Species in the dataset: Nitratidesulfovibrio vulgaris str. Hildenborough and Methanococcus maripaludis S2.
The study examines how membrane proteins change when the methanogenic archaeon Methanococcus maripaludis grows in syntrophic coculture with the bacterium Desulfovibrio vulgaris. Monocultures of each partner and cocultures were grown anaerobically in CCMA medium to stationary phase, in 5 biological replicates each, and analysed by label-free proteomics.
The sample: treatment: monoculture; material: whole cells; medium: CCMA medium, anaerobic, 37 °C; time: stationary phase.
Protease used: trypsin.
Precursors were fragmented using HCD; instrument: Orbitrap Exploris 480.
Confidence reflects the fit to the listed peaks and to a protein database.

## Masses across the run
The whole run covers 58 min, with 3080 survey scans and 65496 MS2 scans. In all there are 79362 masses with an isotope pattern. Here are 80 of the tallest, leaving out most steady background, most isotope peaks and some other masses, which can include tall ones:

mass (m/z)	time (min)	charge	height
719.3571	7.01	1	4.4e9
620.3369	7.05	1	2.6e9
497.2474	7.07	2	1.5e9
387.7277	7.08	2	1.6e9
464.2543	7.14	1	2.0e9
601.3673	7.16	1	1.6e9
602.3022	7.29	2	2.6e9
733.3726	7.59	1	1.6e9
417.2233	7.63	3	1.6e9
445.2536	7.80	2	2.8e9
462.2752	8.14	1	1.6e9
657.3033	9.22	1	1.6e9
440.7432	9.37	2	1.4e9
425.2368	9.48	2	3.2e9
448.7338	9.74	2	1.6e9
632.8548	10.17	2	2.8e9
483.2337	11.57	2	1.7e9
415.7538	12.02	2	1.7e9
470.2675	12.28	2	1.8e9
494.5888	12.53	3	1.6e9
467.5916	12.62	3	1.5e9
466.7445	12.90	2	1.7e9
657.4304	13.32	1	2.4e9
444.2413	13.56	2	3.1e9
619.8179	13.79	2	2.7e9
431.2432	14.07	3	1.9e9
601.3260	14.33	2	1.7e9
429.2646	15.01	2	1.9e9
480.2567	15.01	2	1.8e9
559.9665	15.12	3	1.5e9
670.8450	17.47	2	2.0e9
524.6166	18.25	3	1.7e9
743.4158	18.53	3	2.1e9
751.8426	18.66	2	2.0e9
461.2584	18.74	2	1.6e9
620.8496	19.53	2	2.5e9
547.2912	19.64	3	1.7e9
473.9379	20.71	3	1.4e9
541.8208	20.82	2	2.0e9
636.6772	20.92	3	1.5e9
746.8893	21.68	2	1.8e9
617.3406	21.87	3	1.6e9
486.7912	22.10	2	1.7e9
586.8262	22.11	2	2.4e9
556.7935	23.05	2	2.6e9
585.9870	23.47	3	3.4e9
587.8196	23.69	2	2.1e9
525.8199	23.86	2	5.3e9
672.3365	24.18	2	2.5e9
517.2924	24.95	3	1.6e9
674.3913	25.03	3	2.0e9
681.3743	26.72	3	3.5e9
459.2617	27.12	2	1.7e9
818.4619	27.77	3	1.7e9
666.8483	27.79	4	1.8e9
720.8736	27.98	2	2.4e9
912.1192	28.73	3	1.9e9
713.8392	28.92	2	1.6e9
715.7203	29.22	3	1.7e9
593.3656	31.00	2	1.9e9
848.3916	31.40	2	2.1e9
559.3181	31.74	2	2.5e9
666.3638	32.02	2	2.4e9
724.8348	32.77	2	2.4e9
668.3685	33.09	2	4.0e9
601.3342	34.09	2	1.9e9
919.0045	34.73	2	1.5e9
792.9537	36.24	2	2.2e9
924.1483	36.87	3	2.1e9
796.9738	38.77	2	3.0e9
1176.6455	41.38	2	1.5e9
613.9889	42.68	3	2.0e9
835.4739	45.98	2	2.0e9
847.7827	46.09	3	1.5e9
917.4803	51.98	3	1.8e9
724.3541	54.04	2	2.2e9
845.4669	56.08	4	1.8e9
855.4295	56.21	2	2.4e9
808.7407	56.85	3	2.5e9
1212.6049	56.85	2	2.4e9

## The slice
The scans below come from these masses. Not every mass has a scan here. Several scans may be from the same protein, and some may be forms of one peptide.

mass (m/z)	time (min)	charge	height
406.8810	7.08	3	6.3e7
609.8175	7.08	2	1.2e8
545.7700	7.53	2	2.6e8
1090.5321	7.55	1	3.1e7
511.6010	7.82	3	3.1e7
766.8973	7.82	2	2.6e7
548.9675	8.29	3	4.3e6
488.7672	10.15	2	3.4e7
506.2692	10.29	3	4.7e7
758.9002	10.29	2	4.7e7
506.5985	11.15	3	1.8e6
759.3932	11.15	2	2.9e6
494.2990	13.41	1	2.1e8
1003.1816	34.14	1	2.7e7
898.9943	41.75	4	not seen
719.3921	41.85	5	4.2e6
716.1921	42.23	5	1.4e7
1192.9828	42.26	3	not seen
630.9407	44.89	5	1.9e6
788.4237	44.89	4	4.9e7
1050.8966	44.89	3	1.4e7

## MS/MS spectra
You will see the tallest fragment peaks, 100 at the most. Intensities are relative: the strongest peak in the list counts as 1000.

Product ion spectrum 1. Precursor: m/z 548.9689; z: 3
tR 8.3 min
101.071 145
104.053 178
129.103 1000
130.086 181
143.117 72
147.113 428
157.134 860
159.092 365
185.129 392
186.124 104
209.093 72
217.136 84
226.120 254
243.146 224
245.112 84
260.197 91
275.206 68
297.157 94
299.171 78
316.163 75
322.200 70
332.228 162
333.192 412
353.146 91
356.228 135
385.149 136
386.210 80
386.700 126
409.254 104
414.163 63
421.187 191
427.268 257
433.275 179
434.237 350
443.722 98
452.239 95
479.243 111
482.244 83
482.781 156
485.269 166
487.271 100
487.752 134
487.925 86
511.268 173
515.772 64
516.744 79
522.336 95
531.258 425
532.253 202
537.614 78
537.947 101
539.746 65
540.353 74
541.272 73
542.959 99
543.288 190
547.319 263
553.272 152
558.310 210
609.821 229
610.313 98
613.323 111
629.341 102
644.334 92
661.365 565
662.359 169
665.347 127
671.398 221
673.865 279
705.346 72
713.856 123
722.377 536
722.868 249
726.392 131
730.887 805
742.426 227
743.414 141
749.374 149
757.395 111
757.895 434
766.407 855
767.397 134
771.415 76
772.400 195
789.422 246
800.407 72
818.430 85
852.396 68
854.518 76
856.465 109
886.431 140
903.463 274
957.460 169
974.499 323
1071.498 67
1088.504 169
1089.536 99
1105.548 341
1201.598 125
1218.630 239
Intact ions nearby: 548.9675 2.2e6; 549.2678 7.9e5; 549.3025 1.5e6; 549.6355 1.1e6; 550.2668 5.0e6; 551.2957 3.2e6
Likeliest peptide: LANKLMANQNNTGKK
Match confidence: 99%
Next best: none in contention
Source protein: Small ribosomal subunit protein uS7 (rps7, Q6LXI3)
Annotation:
* 129.10 = y(1)-18
* 157.13 = a(2)
* 766.41 = y(14)(2+)
* 730.89 = y(13)(2+)
* 661.37 = y(6)
* 722.38 = y(13)-17(2+)
* 757.90 = y(14)-17(2+)
* 147.11 = y(1)
* 185.13 = b(2)
* 1105.55 = y(10)
* 974.50 = y(9)
* 673.87 = y(12)(2+)
* 903.46 = y(8)
* 547.32 = y(5)
* 427.27 = b(4)
* 789.42 = y(7)
* 1218.63 = y(11)
* 609.82 = y(11)(2+)
* 742.43 = b(7)
* 243.15 = int. NK
* 671.40 = b(6)
* 772.40 = y(7)-17
* 543.29 = precursor-17(3+)
* 130.09 = y(1)-17
* 433.28 = y(4)
* 104.05 = imm M
* 957.46 = y(9)-17
* 1088.50 = y(10)-17
* 332.23 = y(3)
* 553.27 = y(10)(2+)
* 101.07 = imm Q
* 886.43 = y(8)-17
* 356.23 = int. NKL
* 487.75 = y(9)(2+)
* 665.35 = y(12)-17(2+)
* 386.70 = y(7)-17(2+)
* 1201.60 = y(11)-17
* 479.24 = y(9)-17(2+)
* 757.40 = y(14)-18(2+)
* 856.47 = b(8)
* 186.12 = int. GK
* 409.25 = b(4)-18
* 487.27 = int. NKLM
* 542.96 = precursor-18(3+)
* 443.72 = y(8)-17(2+)
* 452.24 = y(8)(2+)
* 522.34 = b(5)-18
* 644.33 = y(6)-17
* 386.21 = y(7)-18(2+)
* 299.17 = b(3)
* 771.42 = y(7)-18
* 540.35 = b(5)
* 541.27 = b(10)-17(2+)
* 275.21 = y(2)

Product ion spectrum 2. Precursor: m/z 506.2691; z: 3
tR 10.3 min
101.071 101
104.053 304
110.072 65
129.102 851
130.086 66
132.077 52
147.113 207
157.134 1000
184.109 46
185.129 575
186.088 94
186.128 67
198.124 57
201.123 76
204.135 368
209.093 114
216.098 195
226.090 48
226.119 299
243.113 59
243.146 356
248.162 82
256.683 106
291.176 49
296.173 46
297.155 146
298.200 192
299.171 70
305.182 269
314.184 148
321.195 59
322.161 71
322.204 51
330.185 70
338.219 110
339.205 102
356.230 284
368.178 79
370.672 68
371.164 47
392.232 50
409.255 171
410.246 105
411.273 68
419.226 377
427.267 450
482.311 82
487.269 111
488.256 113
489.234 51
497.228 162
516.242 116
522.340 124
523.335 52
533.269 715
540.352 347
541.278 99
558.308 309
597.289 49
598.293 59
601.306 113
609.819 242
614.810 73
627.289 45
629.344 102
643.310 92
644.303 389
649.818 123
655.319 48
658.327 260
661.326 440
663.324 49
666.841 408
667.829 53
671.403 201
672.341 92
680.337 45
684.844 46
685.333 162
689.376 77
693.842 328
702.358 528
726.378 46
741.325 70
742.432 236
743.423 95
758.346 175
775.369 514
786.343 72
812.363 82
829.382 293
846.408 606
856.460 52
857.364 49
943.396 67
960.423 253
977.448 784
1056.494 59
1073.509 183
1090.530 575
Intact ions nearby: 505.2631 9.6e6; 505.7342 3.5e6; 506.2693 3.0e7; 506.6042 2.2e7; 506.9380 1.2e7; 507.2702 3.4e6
Against scan 1, the neutral mass is about 128.10 Da lighter. Shared peaks include that scan's b(2), b(3), b(4), b(5), b(7) and y(1). Moved by the same mass: scan 1's y(3) to 204.14 (y(2) here), y(4) to 305.18 (y(3) here), y(5) to 419.23 (y(4) here), y(6) to 533.27 (y(5) here), y(7) to 661.33 (y(6) here).
Likeliest peptide: LANKLMANQNNTGK
Match confidence: 99%
Next best: none in contention
Source protein: Small ribosomal subunit protein uS7 (rps7, Q6LXI3)
Annotation:
* 157.13 = a(2)
* 129.10 = y(1)-18
* 977.45 = y(9)
* 533.27 = y(5)
* 846.41 = y(8)
* 185.13 = b(2)
* 1090.53 = y(10)
* 702.36 = y(13)(2+)
* 775.37 = y(7)
* 427.27 = b(4)
* 661.33 = y(6)
* 666.84 = y(12)(2+)
* 644.30 = y(6)-17
* 419.23 = y(4)
* 204.14 = y(2)
* 243.15 = int. NK
* 540.35 = b(5)
* 693.84 = y(13)-17(2+)
* 104.05 = imm M
* 829.38 = y(8)-17
* 356.23 = int. NKL
* 305.18 = y(3)
* 658.33 = y(12)-17(2+)
* 960.42 = y(9)-17
* 609.82 = y(11)(2+)
* 742.43 = b(7)
* 147.11 = y(1)
* 216.10 = int. NT
* 1073.51 = y(10)-17
* 758.35 = y(7)-17
* 409.26 = b(4)-18
* 314.18 = int. ANK
* 522.34 = b(5)-18
* 516.24 = y(5)-17
* 601.31 = y(11)-17(2+)
* 487.27 = int. NKLM
* 410.25 = b(4)-17
* 101.07 = imm Q
* 541.28 = b(10)-17(2+)
* 186.09 = int. AN
* 643.31 = y(6)-18
* 322.16 = y(6)-18(2+)
* 299.17 = b(3)
* 130.09 = y(1)-17
* 598.29 = b(11)-17(2+)
* 489.23 = y(9)(2+)

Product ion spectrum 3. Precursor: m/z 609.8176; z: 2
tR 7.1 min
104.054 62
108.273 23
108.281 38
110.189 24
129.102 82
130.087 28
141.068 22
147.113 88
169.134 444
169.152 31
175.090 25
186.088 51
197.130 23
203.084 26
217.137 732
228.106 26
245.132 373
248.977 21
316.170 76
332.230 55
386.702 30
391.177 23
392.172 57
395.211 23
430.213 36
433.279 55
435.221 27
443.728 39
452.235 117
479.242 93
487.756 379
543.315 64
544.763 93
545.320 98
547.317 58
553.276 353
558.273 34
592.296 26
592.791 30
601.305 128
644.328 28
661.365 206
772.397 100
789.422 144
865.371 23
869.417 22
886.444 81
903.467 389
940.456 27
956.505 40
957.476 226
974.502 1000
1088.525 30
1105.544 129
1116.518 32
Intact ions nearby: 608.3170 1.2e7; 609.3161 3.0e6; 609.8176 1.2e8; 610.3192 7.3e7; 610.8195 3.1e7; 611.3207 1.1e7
Against scan 1, the neutral mass is about 426.26 Da lighter. Recurring here: that scan's y(6), y(7), y(8), y(8)(2+), y(9), y(9)(2+), y(10) and y(10)(2+). Shifted by that mass: scan 1's b(6) to 245.13 (b(2) here), b(7) to 316.17 (b(3) here).
Likeliest peptide: LMANQNNTGKK
Match confidence: 99%
Next best: none in contention
Source protein: Small ribosomal subunit protein uS7 (rps7, Q6LXI3)
Annotation:
* 974.50 = y(9)
* 217.14 = a(2)
* 903.47 = y(8)
* 487.76 = y(9)(2+)
* 245.13 = b(2)
* 553.28 = y(10)(2+)
* 957.48 = y(9)-17
* 661.37 = y(6)
* 789.42 = y(7)
* 1105.54 = y(10)
* 601.31 = precursor-17(2+)
* 452.24 = y(8)(2+)
* 772.40 = y(7)-17
* 544.76 = y(10)-17(2+)
* 479.24 = y(9)-17(2+)
* 147.11 = y(1)
* 129.10 = y(1)-18
* 886.44 = y(8)-17
* 316.17 = b(3)
* 104.05 = imm M
* 547.32 = y(5)
* 433.28 = y(4)
* 332.23 = y(3)
* 186.09 = int. AN
* 443.73 = y(8)-17(2+)
* 430.21 = b(4)
* 558.27 = b(5)
* 1088.53 = y(10)-17
* 386.70 = y(7)-17(2+)
* 130.09 = y(1)-17
* 203.08 = int. MA
* 175.09 = int. MA-28
* 395.21 = y(7)(2+)

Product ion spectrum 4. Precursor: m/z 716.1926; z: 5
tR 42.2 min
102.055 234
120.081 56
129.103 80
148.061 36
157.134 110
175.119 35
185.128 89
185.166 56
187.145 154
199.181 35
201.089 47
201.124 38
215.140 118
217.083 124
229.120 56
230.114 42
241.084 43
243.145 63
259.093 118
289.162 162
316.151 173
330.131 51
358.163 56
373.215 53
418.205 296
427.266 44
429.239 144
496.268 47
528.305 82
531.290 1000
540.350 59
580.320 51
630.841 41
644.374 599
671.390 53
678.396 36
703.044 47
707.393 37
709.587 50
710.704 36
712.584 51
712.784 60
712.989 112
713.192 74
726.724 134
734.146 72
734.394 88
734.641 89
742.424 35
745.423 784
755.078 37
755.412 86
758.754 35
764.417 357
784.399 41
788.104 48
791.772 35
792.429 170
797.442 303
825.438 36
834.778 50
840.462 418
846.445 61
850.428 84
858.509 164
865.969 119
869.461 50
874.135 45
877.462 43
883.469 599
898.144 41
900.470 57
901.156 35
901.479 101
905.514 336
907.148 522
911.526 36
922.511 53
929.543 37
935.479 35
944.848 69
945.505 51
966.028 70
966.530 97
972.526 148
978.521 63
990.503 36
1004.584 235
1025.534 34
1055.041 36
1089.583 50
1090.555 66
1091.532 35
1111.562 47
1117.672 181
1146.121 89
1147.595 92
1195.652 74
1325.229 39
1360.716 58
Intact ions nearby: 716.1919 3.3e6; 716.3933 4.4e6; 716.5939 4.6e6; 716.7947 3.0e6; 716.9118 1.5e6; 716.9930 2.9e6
Compared with scan 1, the neutral mass is about 1932.04 Da heavier. The peaks in common include scan 1's b(2), b(4), b(5), b(6) and b(7).
Likeliest peptide: LANKLMANQNNTGKKHETLAIVEEALTIIENR
Match confidence: 99%
Next best: none in contention
Source protein: Small ribosomal subunit protein uS7 (rps7, Q6LXI3)
Annotation:
* 531.29 = y(4)
* 745.42 = y(6)
* 883.47 = b(24)(3+)
* 644.37 = y(5)
* 907.15 = b(25)(3+)
* 840.46 = b(23)(3+)
* 764.42 = b(21)(3+)
* 797.44 = b(22)(3+)
* 418.21 = y(3)
* 102.06 = imm E
* 858.51 = y(7)
* 289.16 = y(2)
* 187.15 = int. TL-28
* 726.72 = b(20)(3+)
* 215.14 = int. TL
* 259.09 = int. EE
* 712.99 = precursor-17(5+) M+1
* 157.13 = a(2)
* 966.53 = b(9)-18
* 185.13 = b(2)
* 1146.12 = b(21)(2+)
* 1195.65 = b(22)(2+)
* 713.19 = precursor-17(5+) M+2
* 944.85 = b(26)(3+)
* 243.15 = int. NK
* 978.52 = b(27)(3+)
* 712.78 = precursor-17(5+)
* 540.35 = b(5)
* 358.16 = int. VEE
* 229.12 = int. VE
* 373.22 = y(6)(2+)
* 671.39 = b(6)
* 330.13 = int. EEA
* 712.58 = precursor-18(5+)
* 1089.58 = b(20)(2+)
* 703.04 = b(19)(3+)
* 201.09 = y(3)-17(2+)
* 427.27 = b(4)
* 241.08 = int. EE-18
* 201.12 = int. VE-28
* 929.54 = y(8)
* 911.53 = y(8)-18
* 742.42 = b(7)
* 175.12 = y(1)

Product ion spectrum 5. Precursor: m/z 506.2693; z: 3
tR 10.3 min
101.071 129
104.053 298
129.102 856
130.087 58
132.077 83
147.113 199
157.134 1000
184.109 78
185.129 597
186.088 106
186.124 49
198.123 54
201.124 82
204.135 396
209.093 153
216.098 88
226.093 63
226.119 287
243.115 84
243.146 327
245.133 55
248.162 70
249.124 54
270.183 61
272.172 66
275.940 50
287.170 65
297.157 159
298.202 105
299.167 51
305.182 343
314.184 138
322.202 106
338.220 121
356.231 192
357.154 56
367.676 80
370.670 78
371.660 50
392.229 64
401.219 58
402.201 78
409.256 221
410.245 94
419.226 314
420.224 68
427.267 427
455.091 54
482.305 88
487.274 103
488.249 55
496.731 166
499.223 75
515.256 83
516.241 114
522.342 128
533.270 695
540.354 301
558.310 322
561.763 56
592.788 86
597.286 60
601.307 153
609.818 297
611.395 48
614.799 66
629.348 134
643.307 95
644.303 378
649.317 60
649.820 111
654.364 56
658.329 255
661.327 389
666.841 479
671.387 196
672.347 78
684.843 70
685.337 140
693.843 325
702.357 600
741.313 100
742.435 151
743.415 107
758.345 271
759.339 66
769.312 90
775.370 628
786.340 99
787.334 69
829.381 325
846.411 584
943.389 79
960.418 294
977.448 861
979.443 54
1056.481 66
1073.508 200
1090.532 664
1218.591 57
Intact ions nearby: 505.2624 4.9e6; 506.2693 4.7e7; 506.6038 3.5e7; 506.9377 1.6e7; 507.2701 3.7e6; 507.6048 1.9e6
Same precursor as scan 2 and at about the same time. Shared peaks include scan 2's y(6), y(7), y(8), y(9), y(10), y(11)(2+), y(12)(2+) and y(13)(2+).
Likeliest peptide: LANKLMANQNNTGK
Match confidence: 99%
Next best: none in contention
Source protein: Small ribosomal subunit protein uS7 (rps7, Q6LXI3)
Annotation:
* 157.13 = a(2)
* 977.45 = y(9)
* 129.10 = y(1)-18
* 533.27 = y(5)
* 1090.53 = y(10)
* 775.37 = y(7)
* 702.36 = y(13)(2+)
* 185.13 = b(2)
* 846.41 = y(8)
* 666.84 = y(12)(2+)
* 427.27 = b(4)
* 204.14 = y(2)
* 661.33 = y(6)
* 644.30 = y(6)-17
* 305.18 = y(3)
* 243.15 = int. NK
* 693.84 = y(13)-17(2+)
* 829.38 = y(8)-17
* 419.23 = y(4)
* 540.35 = b(5)
* 104.05 = imm M
* 609.82 = y(11)(2+)
* 960.42 = y(9)-17
* 758.35 = y(7)-17
* 658.33 = y(12)-17(2+)
* 409.26 = b(4)-18
* 1073.51 = y(10)-17
* 147.11 = y(1)
* 671.39 = b(6)
* 356.23 = int. NKL
* 601.31 = y(11)-17(2+)
* 742.44 = b(7)
* 314.18 = int. ANK
* 101.07 = imm Q
* 522.34 = b(5)-18
* 516.24 = y(5)-17
* 186.09 = int. AN
* 487.27 = int. NKLM
* 410.25 = b(4)-17
* 216.10 = int. NT
* 515.26 = y(5)-18
* 402.20 = y(4)-17
* 420.22 = b(8)-17(2+)
* 287.17 = y(3)-18
* 130.09 = y(1)-17
* 401.22 = y(4)-18
* 654.36 = b(6)-17
* 357.15 = int. NQN
* 245.13 = int. LM
* 186.12 = y(2)-18

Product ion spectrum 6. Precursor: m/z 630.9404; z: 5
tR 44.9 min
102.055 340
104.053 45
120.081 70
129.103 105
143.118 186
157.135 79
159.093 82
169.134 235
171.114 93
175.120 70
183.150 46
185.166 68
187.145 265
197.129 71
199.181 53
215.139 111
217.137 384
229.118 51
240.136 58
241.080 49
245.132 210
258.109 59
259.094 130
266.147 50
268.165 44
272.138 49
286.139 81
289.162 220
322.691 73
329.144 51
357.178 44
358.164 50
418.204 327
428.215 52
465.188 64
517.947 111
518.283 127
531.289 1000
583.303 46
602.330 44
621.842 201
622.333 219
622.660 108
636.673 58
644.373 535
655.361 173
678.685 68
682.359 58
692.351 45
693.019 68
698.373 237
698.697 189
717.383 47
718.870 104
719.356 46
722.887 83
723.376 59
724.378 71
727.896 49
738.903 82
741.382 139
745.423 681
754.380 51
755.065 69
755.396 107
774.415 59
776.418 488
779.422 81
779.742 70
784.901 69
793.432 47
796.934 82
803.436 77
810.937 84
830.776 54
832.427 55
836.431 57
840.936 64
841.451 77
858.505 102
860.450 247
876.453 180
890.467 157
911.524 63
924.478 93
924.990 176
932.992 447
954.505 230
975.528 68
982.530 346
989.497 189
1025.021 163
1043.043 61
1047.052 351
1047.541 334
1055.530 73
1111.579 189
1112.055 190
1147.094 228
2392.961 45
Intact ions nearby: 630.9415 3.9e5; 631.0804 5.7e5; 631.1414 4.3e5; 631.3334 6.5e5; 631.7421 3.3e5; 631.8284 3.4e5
Relative to scan 4, this peptide measures about 426.26 Da lighter. Recurring here: scan 4's y(1), y(2), y(3), y(4), y(5), y(6) and y(7). Shifted by that mass, divided by the ion's charge: scan 4's b(6) to 245.13 (b(2) here), b(20)(2+) to 876.45 (b(16)(2+) here), b(21)(2+) to 932.99 (b(17)(2+) here), b(21)(3+) to 622.33 (b(17)(3+) here), b(22)(2+) to 982.53 (b(18)(2+) here).
Likeliest peptide: LMANQNNTGKKHETLAIVEEALTIIENR
Match confidence: 99%
Next best: none in contention
Source protein: Small ribosomal subunit protein uS7 (rps7, Q6LXI3)
Annotation:
* 531.29 = y(4)
* 745.42 = y(6)
* 644.37 = y(5)
* 932.99 = b(17)(2+)
* 217.14 = a(2)
* 1047.05 = b(19)(2+)
* 982.53 = b(18)(2+)
* 102.06 = imm E
* 418.20 = y(3)
* 187.15 = int. TL-28
* 698.37 = b(19)(3+)
* 1147.09 = b(21)(2+)
* 289.16 = y(2)
* 622.33 = b(17)(3+)
* 245.13 = b(2)
* 1111.58 = b(20)(2+)
* 876.45 = b(16)(2+)
* 655.36 = b(18)(3+)
* 741.38 = b(20)(3+)
* 259.09 = int. EE
* 215.14 = int. TL
* 858.51 = y(7)
* 924.48 = b(17)-17(2+)
* 322.69 = y(5)(2+)
* 197.13 = int. TL-18
* 175.12 = y(1)
* 840.94 = b(15)(2+)
* 911.52 = y(8)-18
* 836.43 = b(23)(3+)
* 832.43 = b(15)-17(2+)
* 229.12 = int. VE
* 266.15 = y(4)(2+)
* 358.16 = int. VEE
* 272.14 = y(2)-17
* 104.05 = imm M
* 357.18 = int. IEN

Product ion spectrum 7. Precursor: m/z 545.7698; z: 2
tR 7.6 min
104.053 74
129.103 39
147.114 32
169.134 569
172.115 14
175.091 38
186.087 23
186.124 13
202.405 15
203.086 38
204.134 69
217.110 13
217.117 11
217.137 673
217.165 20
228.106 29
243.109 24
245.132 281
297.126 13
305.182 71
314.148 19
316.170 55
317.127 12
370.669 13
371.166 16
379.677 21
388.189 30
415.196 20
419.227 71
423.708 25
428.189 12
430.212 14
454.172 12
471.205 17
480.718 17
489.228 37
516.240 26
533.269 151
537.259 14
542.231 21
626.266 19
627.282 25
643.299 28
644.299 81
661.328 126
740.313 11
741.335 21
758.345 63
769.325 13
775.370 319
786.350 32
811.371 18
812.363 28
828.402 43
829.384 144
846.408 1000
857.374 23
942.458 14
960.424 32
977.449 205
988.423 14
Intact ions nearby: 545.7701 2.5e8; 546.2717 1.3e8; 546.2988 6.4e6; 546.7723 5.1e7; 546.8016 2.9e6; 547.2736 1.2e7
Against scan 3, the neutral mass is about 128.10 Da lighter. Shared peaks include scan 3's b(2), b(3), b(4) and y(1). Moved by the same mass: scan 3's y(3) to 204.13 (y(2) here), y(4) to 305.18 (y(3) here), y(5) to 419.23 (y(4) here), y(6) to 533.27 (y(5) here), y(7) to 661.33 (y(6) here).
Likeliest peptide: LMANQNNTGK
Match confidence: 99%
Next best: none in contention
Source protein: Small ribosomal subunit protein uS7 (rps7, Q6LXI3)
Annotation:
* 846.41 = y(8)
* 217.14 = a(2)
* 775.37 = y(7)
* 245.13 = b(2)
* 977.45 = y(9)
* 533.27 = y(5)
* 829.38 = y(8)-17
* 661.33 = y(6)
* 644.30 = y(6)-17
* 104.05 = imm M
* 305.18 = y(3)
* 419.23 = y(4)
* 204.13 = y(2)
* 758.35 = y(7)-17
* 316.17 = b(3)
* 828.40 = y(8)-18
* 129.10 = y(1)-18
* 203.09 = int. MA
* 175.09 = int. MA-28
* 489.23 = y(9)(2+)
* 147.11 = y(1)
* 960.42 = y(9)-17
* 388.19 = y(7)(2+)
* 516.24 = y(5)-17
* 423.71 = y(8)(2+)
* 243.11 = int. NQ
* 186.09 = int. AN
* 379.68 = y(7)-17(2+)
* 415.20 = y(8)-17(2+)
* 314.15 = int. ANQ
* 480.72 = y(9)-17(2+)
* 537.26 = precursor-17(2+)
* 430.21 = b(4)
* 186.12 = y(2)-18
* 769.33 = b(7)-17
* 317.13 = int. MAN
* 428.19 = int. ANQN

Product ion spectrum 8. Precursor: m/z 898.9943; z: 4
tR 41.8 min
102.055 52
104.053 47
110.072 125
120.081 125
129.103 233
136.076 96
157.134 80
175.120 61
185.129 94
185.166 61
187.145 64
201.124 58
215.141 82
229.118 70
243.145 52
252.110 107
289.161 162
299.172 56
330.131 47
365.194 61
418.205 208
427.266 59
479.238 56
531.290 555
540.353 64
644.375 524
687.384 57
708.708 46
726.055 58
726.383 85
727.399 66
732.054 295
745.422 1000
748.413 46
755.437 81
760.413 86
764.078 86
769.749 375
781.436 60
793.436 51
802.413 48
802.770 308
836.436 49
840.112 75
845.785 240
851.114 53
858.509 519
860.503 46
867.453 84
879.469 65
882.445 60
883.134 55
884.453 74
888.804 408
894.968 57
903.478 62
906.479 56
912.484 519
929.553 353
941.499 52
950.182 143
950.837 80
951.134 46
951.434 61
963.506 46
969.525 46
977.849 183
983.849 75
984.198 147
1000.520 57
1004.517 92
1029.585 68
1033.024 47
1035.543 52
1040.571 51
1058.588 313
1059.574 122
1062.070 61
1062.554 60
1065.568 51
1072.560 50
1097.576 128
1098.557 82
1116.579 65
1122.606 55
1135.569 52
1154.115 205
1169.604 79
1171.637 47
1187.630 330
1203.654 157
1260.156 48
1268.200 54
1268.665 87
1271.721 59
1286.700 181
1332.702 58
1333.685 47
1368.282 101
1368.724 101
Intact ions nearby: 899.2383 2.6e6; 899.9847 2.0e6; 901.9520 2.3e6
Compared with scan 4, the neutral mass is about 16.02 Da heavier. The peaks in common include that scan's y(1), y(2), y(3), y(4), y(5), y(6), y(7) and y(8). Shifted by that mass, divided by the ion's charge: that scan's b(20)(2+) to 1097.58, b(20)(3+) to 732.05, b(21)(2+) to 1154.12, b(21)(3+) to 769.75, b(22)(2+) to 1203.65.
Likeliest peptide: LANKLM[Oxidation]ANQNNTGKKHETLAIVEEALTIIENR
Match confidence: 90%
Next best: none in contention
Source protein: Small ribosomal subunit protein uS7 (rps7, Q6LXI3)
Annotation:
* 745.42 = y(6)
* 531.29 = y(4)
* 644.38 = y(5)
* 858.51 = y(7)
* 912.48 = b(25)(3+)
* 888.80 = b(24)(3+)
* 769.75 = b(21)(3+)
* 929.55 = y(8)
* 1187.63 = y(10)
* 1058.59 = y(9)
* 802.77 = b(22)(3+)
* 732.05 = b(20)(3+)
* 845.79 = b(23)(3+)
* 418.21 = y(3)
* 1154.12 = b(21)(2+)
* 1286.70 = y(11)
* 289.16 = y(2)
* 1203.65 = b(22)(2+)
* 950.18 = b(26)(3+)
* 1097.58 = b(20)(2+)
* 110.07 = imm H
* 185.13 = b(2)
* 215.14 = int. TL
* 755.44 = y(20)(3+)
* 157.13 = a(2)
* 1169.60 = y(10)-18
* 983.85 = b(27)(3+)
* 229.12 = int. VE
* 540.35 = b(5)
* 187.15 = int. TL-28
* 1062.07 = b(19)(2+)
* 175.12 = y(1)
* 427.27 = b(4)
* 201.12 = int. VE-28
* 1332.70 = b(24)(2+)
* 687.38 = b(6)
* 1000.52 = b(9)
* 299.17 = b(3)
* 102.06 = imm E
* 243.15 = int. NK
* 1040.57 = y(9)-18
* 104.05 = imm M
* 330.13 = int. EEA
* 969.53 = y(26)(3+)

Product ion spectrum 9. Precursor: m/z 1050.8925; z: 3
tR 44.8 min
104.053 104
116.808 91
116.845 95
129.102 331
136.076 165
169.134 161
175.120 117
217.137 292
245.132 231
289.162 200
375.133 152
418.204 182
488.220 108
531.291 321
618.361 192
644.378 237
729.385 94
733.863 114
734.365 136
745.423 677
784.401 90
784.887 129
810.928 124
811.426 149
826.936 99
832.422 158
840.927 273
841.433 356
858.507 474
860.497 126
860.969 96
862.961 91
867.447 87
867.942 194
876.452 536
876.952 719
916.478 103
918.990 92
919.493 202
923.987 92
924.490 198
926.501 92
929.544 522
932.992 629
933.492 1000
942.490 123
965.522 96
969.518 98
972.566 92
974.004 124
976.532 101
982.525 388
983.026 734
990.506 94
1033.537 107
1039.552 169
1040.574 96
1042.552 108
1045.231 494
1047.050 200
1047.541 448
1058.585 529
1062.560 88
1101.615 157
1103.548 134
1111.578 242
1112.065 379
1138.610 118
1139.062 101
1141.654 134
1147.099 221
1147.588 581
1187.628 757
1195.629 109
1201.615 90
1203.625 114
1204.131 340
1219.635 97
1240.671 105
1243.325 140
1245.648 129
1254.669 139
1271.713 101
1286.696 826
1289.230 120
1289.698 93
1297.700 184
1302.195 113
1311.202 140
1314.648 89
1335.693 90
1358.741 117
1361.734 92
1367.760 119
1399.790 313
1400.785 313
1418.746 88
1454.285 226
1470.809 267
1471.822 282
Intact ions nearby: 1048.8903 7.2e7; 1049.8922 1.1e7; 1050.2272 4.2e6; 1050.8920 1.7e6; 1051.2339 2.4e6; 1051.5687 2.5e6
Same neutral mass as scan 6, at another charge and at about the same time. Recurring here: that scan's b(21)(2+), y(1), y(2), y(3), y(4), y(5), y(6) and y(7).
Likeliest peptide: LMANQNNTGKKHETLAIVEEALTIIENR
Match confidence: 99%
Next best: none in contention
Source protein: Small ribosomal subunit protein uS7 (rps7, Q6LXI3)
Annotation:
* 933.49 = b(17)(2+) M+1
* 1286.70 = y(11)
* 1187.63 = y(10)
* 983.03 = b(18)(2+) M+1
* 876.95 = b(16)(2+) M+1
* 745.42 = y(6)
* 932.99 = b(17)(2+)
* 876.45 = b(16)(2+)
* 1058.59 = y(9)
* 929.54 = y(8)
* 1045.23 = precursor-17(3+)
* 858.51 = y(7)
* 982.53 = b(18)(2+)
* 841.43 = b(15)(2+) M+1
* 531.29 = y(4)
* 1400.79 = y(12) M+1
* 1399.79 = y(12)
* 217.14 = a(2)
* 1471.82 = y(13) M+1
* 840.93 = b(15)(2+)
* 1470.81 = y(13)
* 1111.58 = b(20)(2+)
* 644.38 = y(5)
* 245.13 = b(2)
* 1147.10 = b(21)(2+)
* 289.16 = y(2)
* 1047.05 = b(19)(2+)
* 924.49 = b(17)-17(2+)
* 867.94 = b(16)-17(2+)
* 418.20 = y(3)
* 832.42 = b(15)-17(2+)
* 734.37 = b(13)(2+) M+1
* 1245.65 = b(23)-17(2+)
* 974.00 = b(18)-17(2+)
* 175.12 = y(1)
* 1358.74 = b(25)-17(2+)
* 733.86 = b(13)(2+)
* 1203.63 = b(22)(2+)
* 1302.20 = b(24)-17(2+)
* 104.05 = imm M
* 969.52 = y(26)(3+)
* 1040.57 = y(9)-18
* 923.99 = b(17)-18(2+)
* 784.40 = b(14)(2+)
* 867.45 = b(16)-18(2+)

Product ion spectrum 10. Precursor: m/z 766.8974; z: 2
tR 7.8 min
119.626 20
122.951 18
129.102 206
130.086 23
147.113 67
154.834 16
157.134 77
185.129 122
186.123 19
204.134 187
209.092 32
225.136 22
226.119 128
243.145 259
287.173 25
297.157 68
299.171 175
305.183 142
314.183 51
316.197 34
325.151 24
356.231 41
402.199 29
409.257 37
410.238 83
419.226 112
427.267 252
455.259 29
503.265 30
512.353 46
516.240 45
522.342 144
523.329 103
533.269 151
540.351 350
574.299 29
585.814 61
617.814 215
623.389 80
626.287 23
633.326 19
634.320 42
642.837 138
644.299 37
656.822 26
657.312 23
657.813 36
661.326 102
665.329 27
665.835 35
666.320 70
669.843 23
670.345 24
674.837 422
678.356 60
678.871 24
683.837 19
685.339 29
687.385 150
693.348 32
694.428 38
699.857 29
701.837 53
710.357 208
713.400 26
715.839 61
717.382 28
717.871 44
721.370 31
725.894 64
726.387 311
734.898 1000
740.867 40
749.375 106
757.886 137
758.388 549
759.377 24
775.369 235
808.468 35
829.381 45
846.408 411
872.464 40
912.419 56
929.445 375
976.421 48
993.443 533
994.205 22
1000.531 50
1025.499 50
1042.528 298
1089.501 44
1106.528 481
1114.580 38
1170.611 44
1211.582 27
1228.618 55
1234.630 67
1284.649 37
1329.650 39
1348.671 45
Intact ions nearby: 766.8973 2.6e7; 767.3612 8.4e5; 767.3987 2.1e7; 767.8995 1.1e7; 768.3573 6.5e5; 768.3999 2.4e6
Against scan 5, the neutral mass is about 15.99 Da heavier. Shared peaks include scan 5's y(1), y(2), y(3), y(4), y(5), y(6), y(7) and y(8). Moved by the same mass, divided by the ion's charge: that scan's b(6) to 687.39, y(9) to 993.44, y(10) to 1106.53, y(11)(2+) to 617.81, y(12)(2+) to 674.84.
Likeliest peptide: LANKLM[Oxidation]ANQNNTGK
Match confidence: 99%
Next best: none in contention
Source protein: Small ribosomal subunit protein uS7 (rps7, Q6LXI3)
Annotation:
* 734.90 = precursor-64(2+)
* 758.39 = precursor-17(2+)
* 993.44 = y(9)
* 1106.53 = y(10)
* 674.84 = y(12)(2+)
* 846.41 = y(8)
* 929.45 = y(9)-64
* 540.35 = b(5)
* 1042.53 = y(10)-64
* 243.15 = int. NK
* 427.27 = b(4)
* 775.37 = y(7)
* 617.81 = y(11)(2+)
* 710.36 = y(13)(2+)
* 129.10 = y(1)-18
* 204.13 = y(2)
* 299.17 = b(3)
* 533.27 = y(5)
* 687.39 = b(6)
* 522.34 = b(5)-18
* 305.18 = y(3)
* 642.84 = y(12)-64(2+)
* 757.89 = precursor-18(2+)
* 185.13 = b(2)
* 419.23 = y(4)
* 523.33 = b(5)-17
* 661.33 = y(6)
* 410.24 = b(4)-17
* 623.39 = b(6)-64
* 157.13 = a(2)
* 666.32 = y(12)-17(2+)
* 147.11 = y(1)
* 1234.63 = y(11)
* 585.81 = y(11)-64(2+)
* 678.36 = y(13)-64(2+)
* 1228.62 = b(11)
* 701.84 = y(13)-17(2+)
* 314.18 = int. ANK
* 1000.53 = b(9)
* 976.42 = y(9)-17
* 512.35 = a(5)
* 1348.67 = y(12)
* 829.38 = y(8)-17
* 516.24 = y(5)-17
* 1089.50 = y(10)-17
* 356.23 = int. NKL
* 872.46 = b(8)
* 1329.65 = b(12)
* 694.43 = b(7)-64
* 1114.58 = b(10)
* 409.26 = b(4)-18
* 644.30 = y(6)-17
* 665.84 = y(12)-18(2+)
* 808.47 = b(8)-64
* 503.27 = int. NKLM[Oxidation]
* 402.20 = y(4)-17
* 685.34 = b(13)-17(2+)
* 665.33 = b(12)(2+)
* 1211.58 = b(11)-17
* 656.82 = b(12)-17(2+)
* 287.17 = y(3)-18
* 130.09 = y(1)-17
* 186.12 = y(2)-18

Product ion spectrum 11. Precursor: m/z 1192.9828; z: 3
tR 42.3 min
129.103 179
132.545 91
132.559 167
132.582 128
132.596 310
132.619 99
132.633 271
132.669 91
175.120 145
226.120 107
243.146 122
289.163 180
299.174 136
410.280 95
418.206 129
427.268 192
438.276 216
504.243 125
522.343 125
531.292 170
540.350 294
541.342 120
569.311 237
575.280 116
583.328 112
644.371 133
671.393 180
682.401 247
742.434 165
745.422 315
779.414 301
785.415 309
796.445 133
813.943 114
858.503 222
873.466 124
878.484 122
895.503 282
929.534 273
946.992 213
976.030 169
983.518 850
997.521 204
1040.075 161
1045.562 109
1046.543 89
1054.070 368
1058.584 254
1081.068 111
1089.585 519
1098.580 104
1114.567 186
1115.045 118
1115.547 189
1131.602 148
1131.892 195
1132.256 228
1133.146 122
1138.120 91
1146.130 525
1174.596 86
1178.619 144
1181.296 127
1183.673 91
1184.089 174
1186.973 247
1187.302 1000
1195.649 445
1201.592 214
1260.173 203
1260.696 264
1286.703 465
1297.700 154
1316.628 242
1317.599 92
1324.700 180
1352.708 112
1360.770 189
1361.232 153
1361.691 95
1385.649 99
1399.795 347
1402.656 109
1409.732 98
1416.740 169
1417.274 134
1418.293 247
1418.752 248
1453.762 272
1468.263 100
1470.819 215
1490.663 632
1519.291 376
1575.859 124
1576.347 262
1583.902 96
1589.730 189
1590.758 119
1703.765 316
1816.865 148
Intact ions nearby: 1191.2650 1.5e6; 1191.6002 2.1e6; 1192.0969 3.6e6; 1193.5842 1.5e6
The same neutral mass as scan 4, at another charge and at about the same time. The peaks in common include scan 4's y(1), y(2), y(3), y(4), y(5), y(6), y(7) and y(8).
Likeliest peptide: LANKLMANQNNTGKKHETLAIVEEALTIIENR
Match confidence: 99%
Next best: none in contention
Source protein: Small ribosomal subunit protein uS7 (rps7, Q6LXI3)
Annotation:
* 1187.30 = precursor-17(3+)
* 1146.13 = b(21)(2+)
* 1089.59 = b(20)(2+)
* 1286.70 = y(11)
* 1195.65 = b(22)(2+)
* 1519.29 = y(27)(2+)
* 1054.07 = b(19)(2+)
* 1399.80 = y(12)
* 745.42 = y(6)
* 540.35 = b(5)
* 929.53 = y(8)
* 1453.76 = y(26)(2+)
* 1576.35 = y(28)(2+) M+1
* 1058.58 = y(9)
* 1186.97 = precursor-18(3+)
* 858.50 = y(7)
* 1470.82 = y(13)
* 946.99 = b(17)(2+)
* 997.52 = b(18)(2+)
* 1260.17 = b(23)(2+)
* 427.27 = b(4)
* 1324.70 = b(24)(2+)
* 289.16 = y(2)
* 671.39 = b(6)
* 531.29 = y(4)
* 1416.74 = b(26)(2+)
* 976.03 = y(17)(2+)
* 742.43 = b(7)
* 1040.08 = y(18)(2+)
* 1361.23 = y(24)(2+)
* 1131.60 = y(30)(3+)
* 175.12 = y(1)
* 299.17 = b(3)
* 644.37 = y(5)
* 418.21 = y(3)
* 522.34 = b(5)-18
* 873.47 = b(16)-18(2+)
* 1575.86 = y(28)(2+)
* 243.15 = int. NK
* 813.94 = b(15)(2+)
* 1352.71 = y(24)-17(2+)
* 1081.07 = b(20)-17(2+)
* 1045.56 = b(19)-17(2+)
* 1098.58 = b(10)
* 1409.73 = y(25)-17(2+)
* 1583.90 = y(14)

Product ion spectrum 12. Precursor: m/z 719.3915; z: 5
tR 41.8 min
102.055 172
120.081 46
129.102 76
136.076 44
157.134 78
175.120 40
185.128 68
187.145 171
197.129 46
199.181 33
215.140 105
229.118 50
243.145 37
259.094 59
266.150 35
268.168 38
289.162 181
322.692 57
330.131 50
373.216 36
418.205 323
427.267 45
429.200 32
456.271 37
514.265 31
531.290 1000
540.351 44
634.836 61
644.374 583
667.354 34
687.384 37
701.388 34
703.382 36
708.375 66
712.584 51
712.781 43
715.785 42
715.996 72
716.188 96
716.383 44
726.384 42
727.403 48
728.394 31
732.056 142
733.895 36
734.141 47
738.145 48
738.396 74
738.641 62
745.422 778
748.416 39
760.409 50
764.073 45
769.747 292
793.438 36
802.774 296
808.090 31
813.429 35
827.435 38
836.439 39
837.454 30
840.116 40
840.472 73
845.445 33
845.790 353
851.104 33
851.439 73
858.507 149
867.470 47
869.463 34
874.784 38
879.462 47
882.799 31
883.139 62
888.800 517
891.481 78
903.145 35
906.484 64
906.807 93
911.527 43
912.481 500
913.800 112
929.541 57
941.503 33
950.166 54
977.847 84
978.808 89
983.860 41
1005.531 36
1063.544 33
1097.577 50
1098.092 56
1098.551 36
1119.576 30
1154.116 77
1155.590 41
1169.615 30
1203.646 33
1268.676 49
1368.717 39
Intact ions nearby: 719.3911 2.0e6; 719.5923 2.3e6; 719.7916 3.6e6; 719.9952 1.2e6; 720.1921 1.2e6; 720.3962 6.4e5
The same neutral mass as scan 8, at another charge and at about the same time. The peaks in common include scan 8's y(1), y(2), y(3), y(4), y(5), y(6), y(7) and y(8).
Likeliest peptide: LANKLM[Oxidation]ANQNNTGKKHETLAIVEEALTIIENR
Match confidence: 99%
Next best: none in contention
Source protein: Small ribosomal subunit protein uS7 (rps7, Q6LXI3)
Annotation:
* 531.29 = y(4)
* 745.42 = y(6)
* 644.37 = y(5)
* 888.80 = b(24)(3+)
* 912.48 = b(25)(3+)
* 845.79 = b(23)(3+)
* 418.21 = y(3)
* 802.77 = b(22)(3+)
* 769.75 = b(21)(3+)
* 289.16 = y(2)
* 102.06 = imm E
* 187.15 = int. TL-28
* 858.51 = y(7)
* 732.06 = b(20)(3+)
* 215.14 = int. TL
* 157.13 = a(2)
* 1154.12 = b(21)(2+)
* 716.00 = precursor-17(5+)
* 185.13 = b(2)
* 708.38 = b(19)(3+)
* 259.09 = int. EE
* 929.54 = y(8)
* 322.69 = y(5)(2+)
* 950.17 = b(26)(3+)
* 229.12 = int. VE
* 330.13 = int. EEA
* 1097.58 = b(20)(2+)
* 1268.68 = y(11)-18
* 727.40 = y(6)-18
* 197.13 = int. TL-18
* 427.27 = b(4)
* 540.35 = b(5)
* 911.53 = y(8)-18
* 715.79 = precursor-18(5+)
* 983.86 = b(27)(3+)
* 175.12 = y(1)
* 687.38 = b(6)
* 456.27 = y(8)-18(2+)
* 243.15 = int. NK
* 373.22 = y(6)(2+)
* 1005.53 = b(18)(2+)
* 266.15 = y(4)(2+)
* 813.43 = b(15)-17(2+)
* 1203.65 = b(22)(2+)
* 429.20 = int. VEEA
* 728.39 = y(6)-17
* 514.27 = y(4)-17
* 1169.62 = y(10)-18

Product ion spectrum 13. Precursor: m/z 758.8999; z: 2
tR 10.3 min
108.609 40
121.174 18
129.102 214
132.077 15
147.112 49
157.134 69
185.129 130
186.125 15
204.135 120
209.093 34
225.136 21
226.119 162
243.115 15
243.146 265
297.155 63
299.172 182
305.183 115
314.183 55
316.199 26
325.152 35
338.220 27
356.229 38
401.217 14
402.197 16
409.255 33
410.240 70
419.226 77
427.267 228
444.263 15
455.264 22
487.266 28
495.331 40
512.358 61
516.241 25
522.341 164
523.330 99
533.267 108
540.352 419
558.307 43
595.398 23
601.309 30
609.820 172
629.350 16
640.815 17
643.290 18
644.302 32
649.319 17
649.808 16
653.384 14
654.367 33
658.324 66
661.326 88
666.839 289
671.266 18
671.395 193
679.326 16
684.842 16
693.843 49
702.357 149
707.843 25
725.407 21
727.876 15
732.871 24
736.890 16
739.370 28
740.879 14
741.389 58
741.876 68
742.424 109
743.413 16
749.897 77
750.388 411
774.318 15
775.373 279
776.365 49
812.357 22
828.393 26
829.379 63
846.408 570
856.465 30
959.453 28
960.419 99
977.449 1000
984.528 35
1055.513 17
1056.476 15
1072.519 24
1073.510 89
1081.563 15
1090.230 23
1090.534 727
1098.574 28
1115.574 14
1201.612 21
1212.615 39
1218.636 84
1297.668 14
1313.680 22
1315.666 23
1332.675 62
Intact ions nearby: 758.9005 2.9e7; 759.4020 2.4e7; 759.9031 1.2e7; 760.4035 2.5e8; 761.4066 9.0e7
The same neutral mass as scan 2, at another charge and at about the same time. Shared peaks include that scan's y(6), y(7), y(8), y(9), y(10), y(11)(2+), y(12)(2+) and y(13)(2+).
Likeliest peptide: LANKLMANQNNTGK
Match confidence: 99%
Next best: none in contention
Source protein: Small ribosomal subunit protein uS7 (rps7, Q6LXI3)
Annotation:
* 977.45 = y(9)
* 1090.53 = y(10)
* 846.41 = y(8)
* 540.35 = b(5)
* 750.39 = precursor-17(2+)
* 666.84 = y(12)(2+)
* 775.37 = y(7)
* 243.15 = int. NK
* 427.27 = b(4)
* 129.10 = y(1)-18
* 671.40 = b(6)
* 299.17 = b(3)
* 609.82 = y(11)(2+)
* 522.34 = b(5)-18
* 702.36 = y(13)(2+)
* 185.13 = b(2)
* 204.14 = y(2)
* 305.18 = y(3)
* 742.42 = b(7)
* 533.27 = y(5)
* 523.33 = b(5)-17
* 960.42 = y(9)-17
* 1073.51 = y(10)-17
* 661.33 = y(6)
* 1218.64 = y(11)
* 419.23 = y(4)
* 749.90 = precursor-18(2+)
* 410.24 = b(4)-17
* 157.13 = a(2)
* 658.32 = y(12)-17(2+)
* 829.38 = y(8)-17
* 1332.68 = y(12)
* 512.36 = a(5)
* 314.18 = int. ANK
* 147.11 = y(1)
* 693.84 = y(13)-17(2+)
* 1212.62 = b(11)
* 356.23 = int. NKL
* 984.53 = b(9)
* 409.26 = b(4)-18
* 654.37 = b(6)-17
* 644.30 = y(6)-17
* 856.47 = b(8)
* 601.31 = y(11)-17(2+)
* 1098.57 = b(10)
* 828.39 = y(8)-18
* 516.24 = y(5)-17
* 1072.52 = y(10)-18
* 1313.68 = b(12)
* 1201.61 = y(11)-17
* 725.41 = b(7)-17
* 402.20 = y(4)-17
* 444.26 = int. KLMA
* 186.13 = y(2)-18
* 401.22 = y(4)-18
* 653.38 = b(6)-18

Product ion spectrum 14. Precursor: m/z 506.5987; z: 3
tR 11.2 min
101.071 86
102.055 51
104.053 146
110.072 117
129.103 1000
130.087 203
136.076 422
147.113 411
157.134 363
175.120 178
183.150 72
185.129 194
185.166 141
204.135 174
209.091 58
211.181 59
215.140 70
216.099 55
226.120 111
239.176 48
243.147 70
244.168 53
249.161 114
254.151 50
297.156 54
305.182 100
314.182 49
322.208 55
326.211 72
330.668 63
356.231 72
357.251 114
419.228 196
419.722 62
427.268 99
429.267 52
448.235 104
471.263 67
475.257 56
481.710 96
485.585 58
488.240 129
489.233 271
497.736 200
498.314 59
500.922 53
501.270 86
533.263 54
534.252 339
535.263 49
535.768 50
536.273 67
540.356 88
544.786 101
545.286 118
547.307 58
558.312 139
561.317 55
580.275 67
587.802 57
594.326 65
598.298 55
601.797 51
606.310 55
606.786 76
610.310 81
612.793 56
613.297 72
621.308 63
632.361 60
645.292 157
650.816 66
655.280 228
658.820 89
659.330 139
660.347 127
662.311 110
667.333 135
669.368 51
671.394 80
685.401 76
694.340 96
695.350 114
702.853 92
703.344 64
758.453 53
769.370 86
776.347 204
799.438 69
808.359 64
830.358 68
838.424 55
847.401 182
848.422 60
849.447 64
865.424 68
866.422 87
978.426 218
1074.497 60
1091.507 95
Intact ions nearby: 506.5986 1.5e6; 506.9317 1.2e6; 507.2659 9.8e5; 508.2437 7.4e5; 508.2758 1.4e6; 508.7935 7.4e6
Compared with scan 5, the neutral mass is about 0.99 Da heavier. Recurring here: scan 5's b(2), b(4), b(5), b(6), y(1), y(2), y(3) and y(4). Moved by the same mass: scan 5's y(5) to 534.25, y(6) to 662.31, y(7) to 776.35, y(8) to 847.40, y(9) to 978.43.
Likeliest peptide: LANKLMANQN[Deamidated]NTGK
Match confidence: 90%
Next best: none in contention
Source protein: Small ribosomal subunit protein uS7 (rps7, Q6LXI3)
Annotation:
* 129.10 = y(1)-18
* 147.11 = y(1)
* 157.13 = a(2)
* 534.25 = y(5)
* 978.43 = y(9)
* 776.35 = y(7)
* 130.09 = y(1)-17
* 419.23 = y(4)
* 185.13 = b(2)
* 847.40 = y(8)
* 204.14 = y(2)
* 645.29 = y(6)-17
* 104.05 = imm M
* 667.33 = y(12)(2+)
* 662.31 = y(6)
* 305.18 = y(3)
* 427.27 = b(4)
* 694.34 = y(13)-17(2+)
* 1091.51 = y(10)
* 702.85 = y(13)(2+)
* 658.82 = y(12)-17(2+)
* 540.36 = b(5)
* 101.07 = imm Q
* 610.31 = y(11)(2+)
* 671.39 = b(6)
* 356.23 = int. NKL
* 830.36 = y(8)-17
* 1074.50 = y(10)-17
* 598.30 = b(11)-18(2+)
* 500.92 = precursor-17(3+)
* 601.80 = y(11)-17(2+)
* 314.18 = int. ANK

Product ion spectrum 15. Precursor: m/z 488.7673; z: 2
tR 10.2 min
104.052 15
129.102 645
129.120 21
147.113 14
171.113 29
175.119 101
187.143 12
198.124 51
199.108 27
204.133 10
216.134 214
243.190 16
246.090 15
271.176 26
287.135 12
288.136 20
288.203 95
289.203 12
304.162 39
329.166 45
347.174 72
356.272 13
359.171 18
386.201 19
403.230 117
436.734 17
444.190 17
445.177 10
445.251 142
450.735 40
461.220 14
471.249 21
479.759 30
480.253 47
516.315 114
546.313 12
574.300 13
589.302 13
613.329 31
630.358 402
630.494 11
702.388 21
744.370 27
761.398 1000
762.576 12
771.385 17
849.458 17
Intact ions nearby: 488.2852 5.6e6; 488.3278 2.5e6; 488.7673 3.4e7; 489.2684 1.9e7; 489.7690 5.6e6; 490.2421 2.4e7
Likeliest peptide: SKMNIVER
Match confidence: 99%
Next best: none in contention
Source protein: Small ribosomal subunit protein uS7 (rps7, Q6LXI3)
Annotation:
* 761.40 = y(6)
* 630.36 = y(5)
* 216.13 = b(2)
* 445.25 = y(7)(2+)
* 403.23 = y(3)
* 516.32 = y(4)
* 175.12 = y(1)
* 347.17 = b(3)
* 198.12 = b(2)-18
* 480.25 = precursor-17(2+)
* 329.17 = b(3)-18
* 304.16 = y(2)
* 613.33 = y(5)-17
* 479.76 = precursor-18(2+)
* 199.11 = b(2)-17
* 744.37 = y(6)-17
* 386.20 = y(3)-17
* 436.73 = y(7)-17(2+)
* 444.19 = b(4)-17
* 104.05 = imm M
* 246.09 = int. MN
* 461.22 = b(4)
* 574.30 = b(5)
* 287.14 = y(2)-17

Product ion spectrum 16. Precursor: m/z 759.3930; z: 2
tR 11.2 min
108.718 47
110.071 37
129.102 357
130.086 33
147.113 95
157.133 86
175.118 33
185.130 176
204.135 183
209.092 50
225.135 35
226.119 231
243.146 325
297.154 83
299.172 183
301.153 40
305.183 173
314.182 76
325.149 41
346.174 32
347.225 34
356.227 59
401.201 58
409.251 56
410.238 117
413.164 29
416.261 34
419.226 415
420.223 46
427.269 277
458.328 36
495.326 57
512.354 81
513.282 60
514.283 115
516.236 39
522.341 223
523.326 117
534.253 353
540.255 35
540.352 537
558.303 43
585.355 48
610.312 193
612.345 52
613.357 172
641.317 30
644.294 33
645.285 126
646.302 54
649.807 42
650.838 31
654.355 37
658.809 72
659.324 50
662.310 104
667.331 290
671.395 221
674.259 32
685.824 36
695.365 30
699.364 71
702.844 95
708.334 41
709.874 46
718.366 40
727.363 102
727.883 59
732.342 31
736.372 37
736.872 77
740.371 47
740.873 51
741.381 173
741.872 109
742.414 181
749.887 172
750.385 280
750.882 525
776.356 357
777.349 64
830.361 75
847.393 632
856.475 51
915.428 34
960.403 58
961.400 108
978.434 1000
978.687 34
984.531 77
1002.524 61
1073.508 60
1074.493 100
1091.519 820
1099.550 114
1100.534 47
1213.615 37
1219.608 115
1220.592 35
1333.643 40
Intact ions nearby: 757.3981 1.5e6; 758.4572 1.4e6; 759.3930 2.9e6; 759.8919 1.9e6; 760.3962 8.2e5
The same neutral mass as scan 14, in a different charge state and at about the same time. Shared peaks include that scan's y(6), y(7), y(8), y(9), y(10), y(11)(2+), y(12)(2+) and y(13)(2+).
Likeliest peptide: LANKLMANQN[Deamidated]NTGK
Match confidence: 99%
Next best: none in contention
Source protein: Small ribosomal subunit protein uS7 (rps7, Q6LXI3)
Annotation:
* 978.43 = y(9)
* 1091.52 = y(10)
* 847.39 = y(8)
* 540.35 = b(5)
* 750.88 = precursor-17(2+)
* 419.23 = y(4)
* 129.10 = y(1)-18
* 776.36 = y(7)
* 534.25 = y(5)
* 243.15 = int. NK
* 667.33 = y(12)(2+)
* 750.39 = precursor-18(2+)
* 427.27 = b(4)
* 522.34 = b(5)-18
* 671.40 = b(6)
* 610.31 = y(11)(2+)
* 204.14 = y(2)
* 299.17 = b(3)
* 185.13 = b(2)
* 305.18 = y(3)
* 645.29 = y(6)-17
* 410.24 = b(4)-17
* 523.33 = b(5)-17
* 1219.61 = y(11)
* 1099.55 = b(10)
* 961.40 = y(9)-17
* 662.31 = y(6)
* 1074.49 = y(10)-17
* 702.84 = y(13)(2+)
* 147.11 = y(1)
* 157.13 = a(2)
* 512.35 = a(5)
* 984.53 = b(9)
* 314.18 = int. ANK
* 830.36 = y(8)-17
* 658.81 = y(12)-17(2+)
* 1073.51 = y(10)-18
* 356.23 = int. NKL
* 409.25 = b(4)-18
* 856.48 = b(8)
* 420.22 = b(8)-17(2+)
* 1333.64 = y(12)
* 516.24 = y(5)-18
* 1213.62 = b(11)
* 130.09 = y(1)-17
* 644.29 = y(6)-18

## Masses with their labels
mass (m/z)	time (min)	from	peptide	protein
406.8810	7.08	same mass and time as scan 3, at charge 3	LMANQNNTGKK	rps7
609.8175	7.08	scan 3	LMANQNNTGKK	rps7
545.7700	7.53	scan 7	LMANQNNTGK	rps7
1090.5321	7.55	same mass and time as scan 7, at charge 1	LMANQNNTGK	rps7
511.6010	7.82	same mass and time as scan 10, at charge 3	LANKLM[Oxidation]ANQNNTGK	rps7
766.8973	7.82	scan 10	LANKLM[Oxidation]ANQNNTGK	rps7
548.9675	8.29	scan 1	LANKLMANQNNTGKK	rps7
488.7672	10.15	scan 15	SKMNIVER	rps7
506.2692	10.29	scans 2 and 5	LANKLMANQNNTGK	rps7
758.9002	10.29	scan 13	LANKLMANQNNTGK	rps7
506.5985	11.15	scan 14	LANKLMANQN[Deamidated]NTGK	rps7
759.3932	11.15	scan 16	LANKLMANQN[Deamidated]NTGK	rps7
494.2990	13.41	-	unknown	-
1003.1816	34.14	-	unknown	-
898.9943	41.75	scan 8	LANKLM[Oxidation]ANQNNTGKKHETLAIVEEALTIIENR	rps7
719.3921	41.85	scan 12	LANKLM[Oxidation]ANQNNTGKKHETLAIVEEALTIIENR	rps7
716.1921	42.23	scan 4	LANKLMANQNNTGKKHETLAIVEEALTIIENR	rps7
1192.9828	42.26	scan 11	LANKLMANQNNTGKKHETLAIVEEALTIIENR	rps7
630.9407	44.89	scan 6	LMANQNNTGKKHETLAIVEEALTIIENR	rps7
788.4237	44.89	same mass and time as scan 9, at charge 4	LMANQNNTGKKHETLAIVEEALTIIENR	rps7
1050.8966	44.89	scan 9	LMANQNNTGKKHETLAIVEEALTIIENR	rps7

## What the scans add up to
- Scans 1, 2, 3, 4, 5, 6, 7, 8, 9, 10, 11, 12, 13, 14, 15 and 16: 7 peptides of Small ribosomal subunit protein uS7 (rps7, Q6LXI3). These scans cover residues 47-86 of its 188 residues.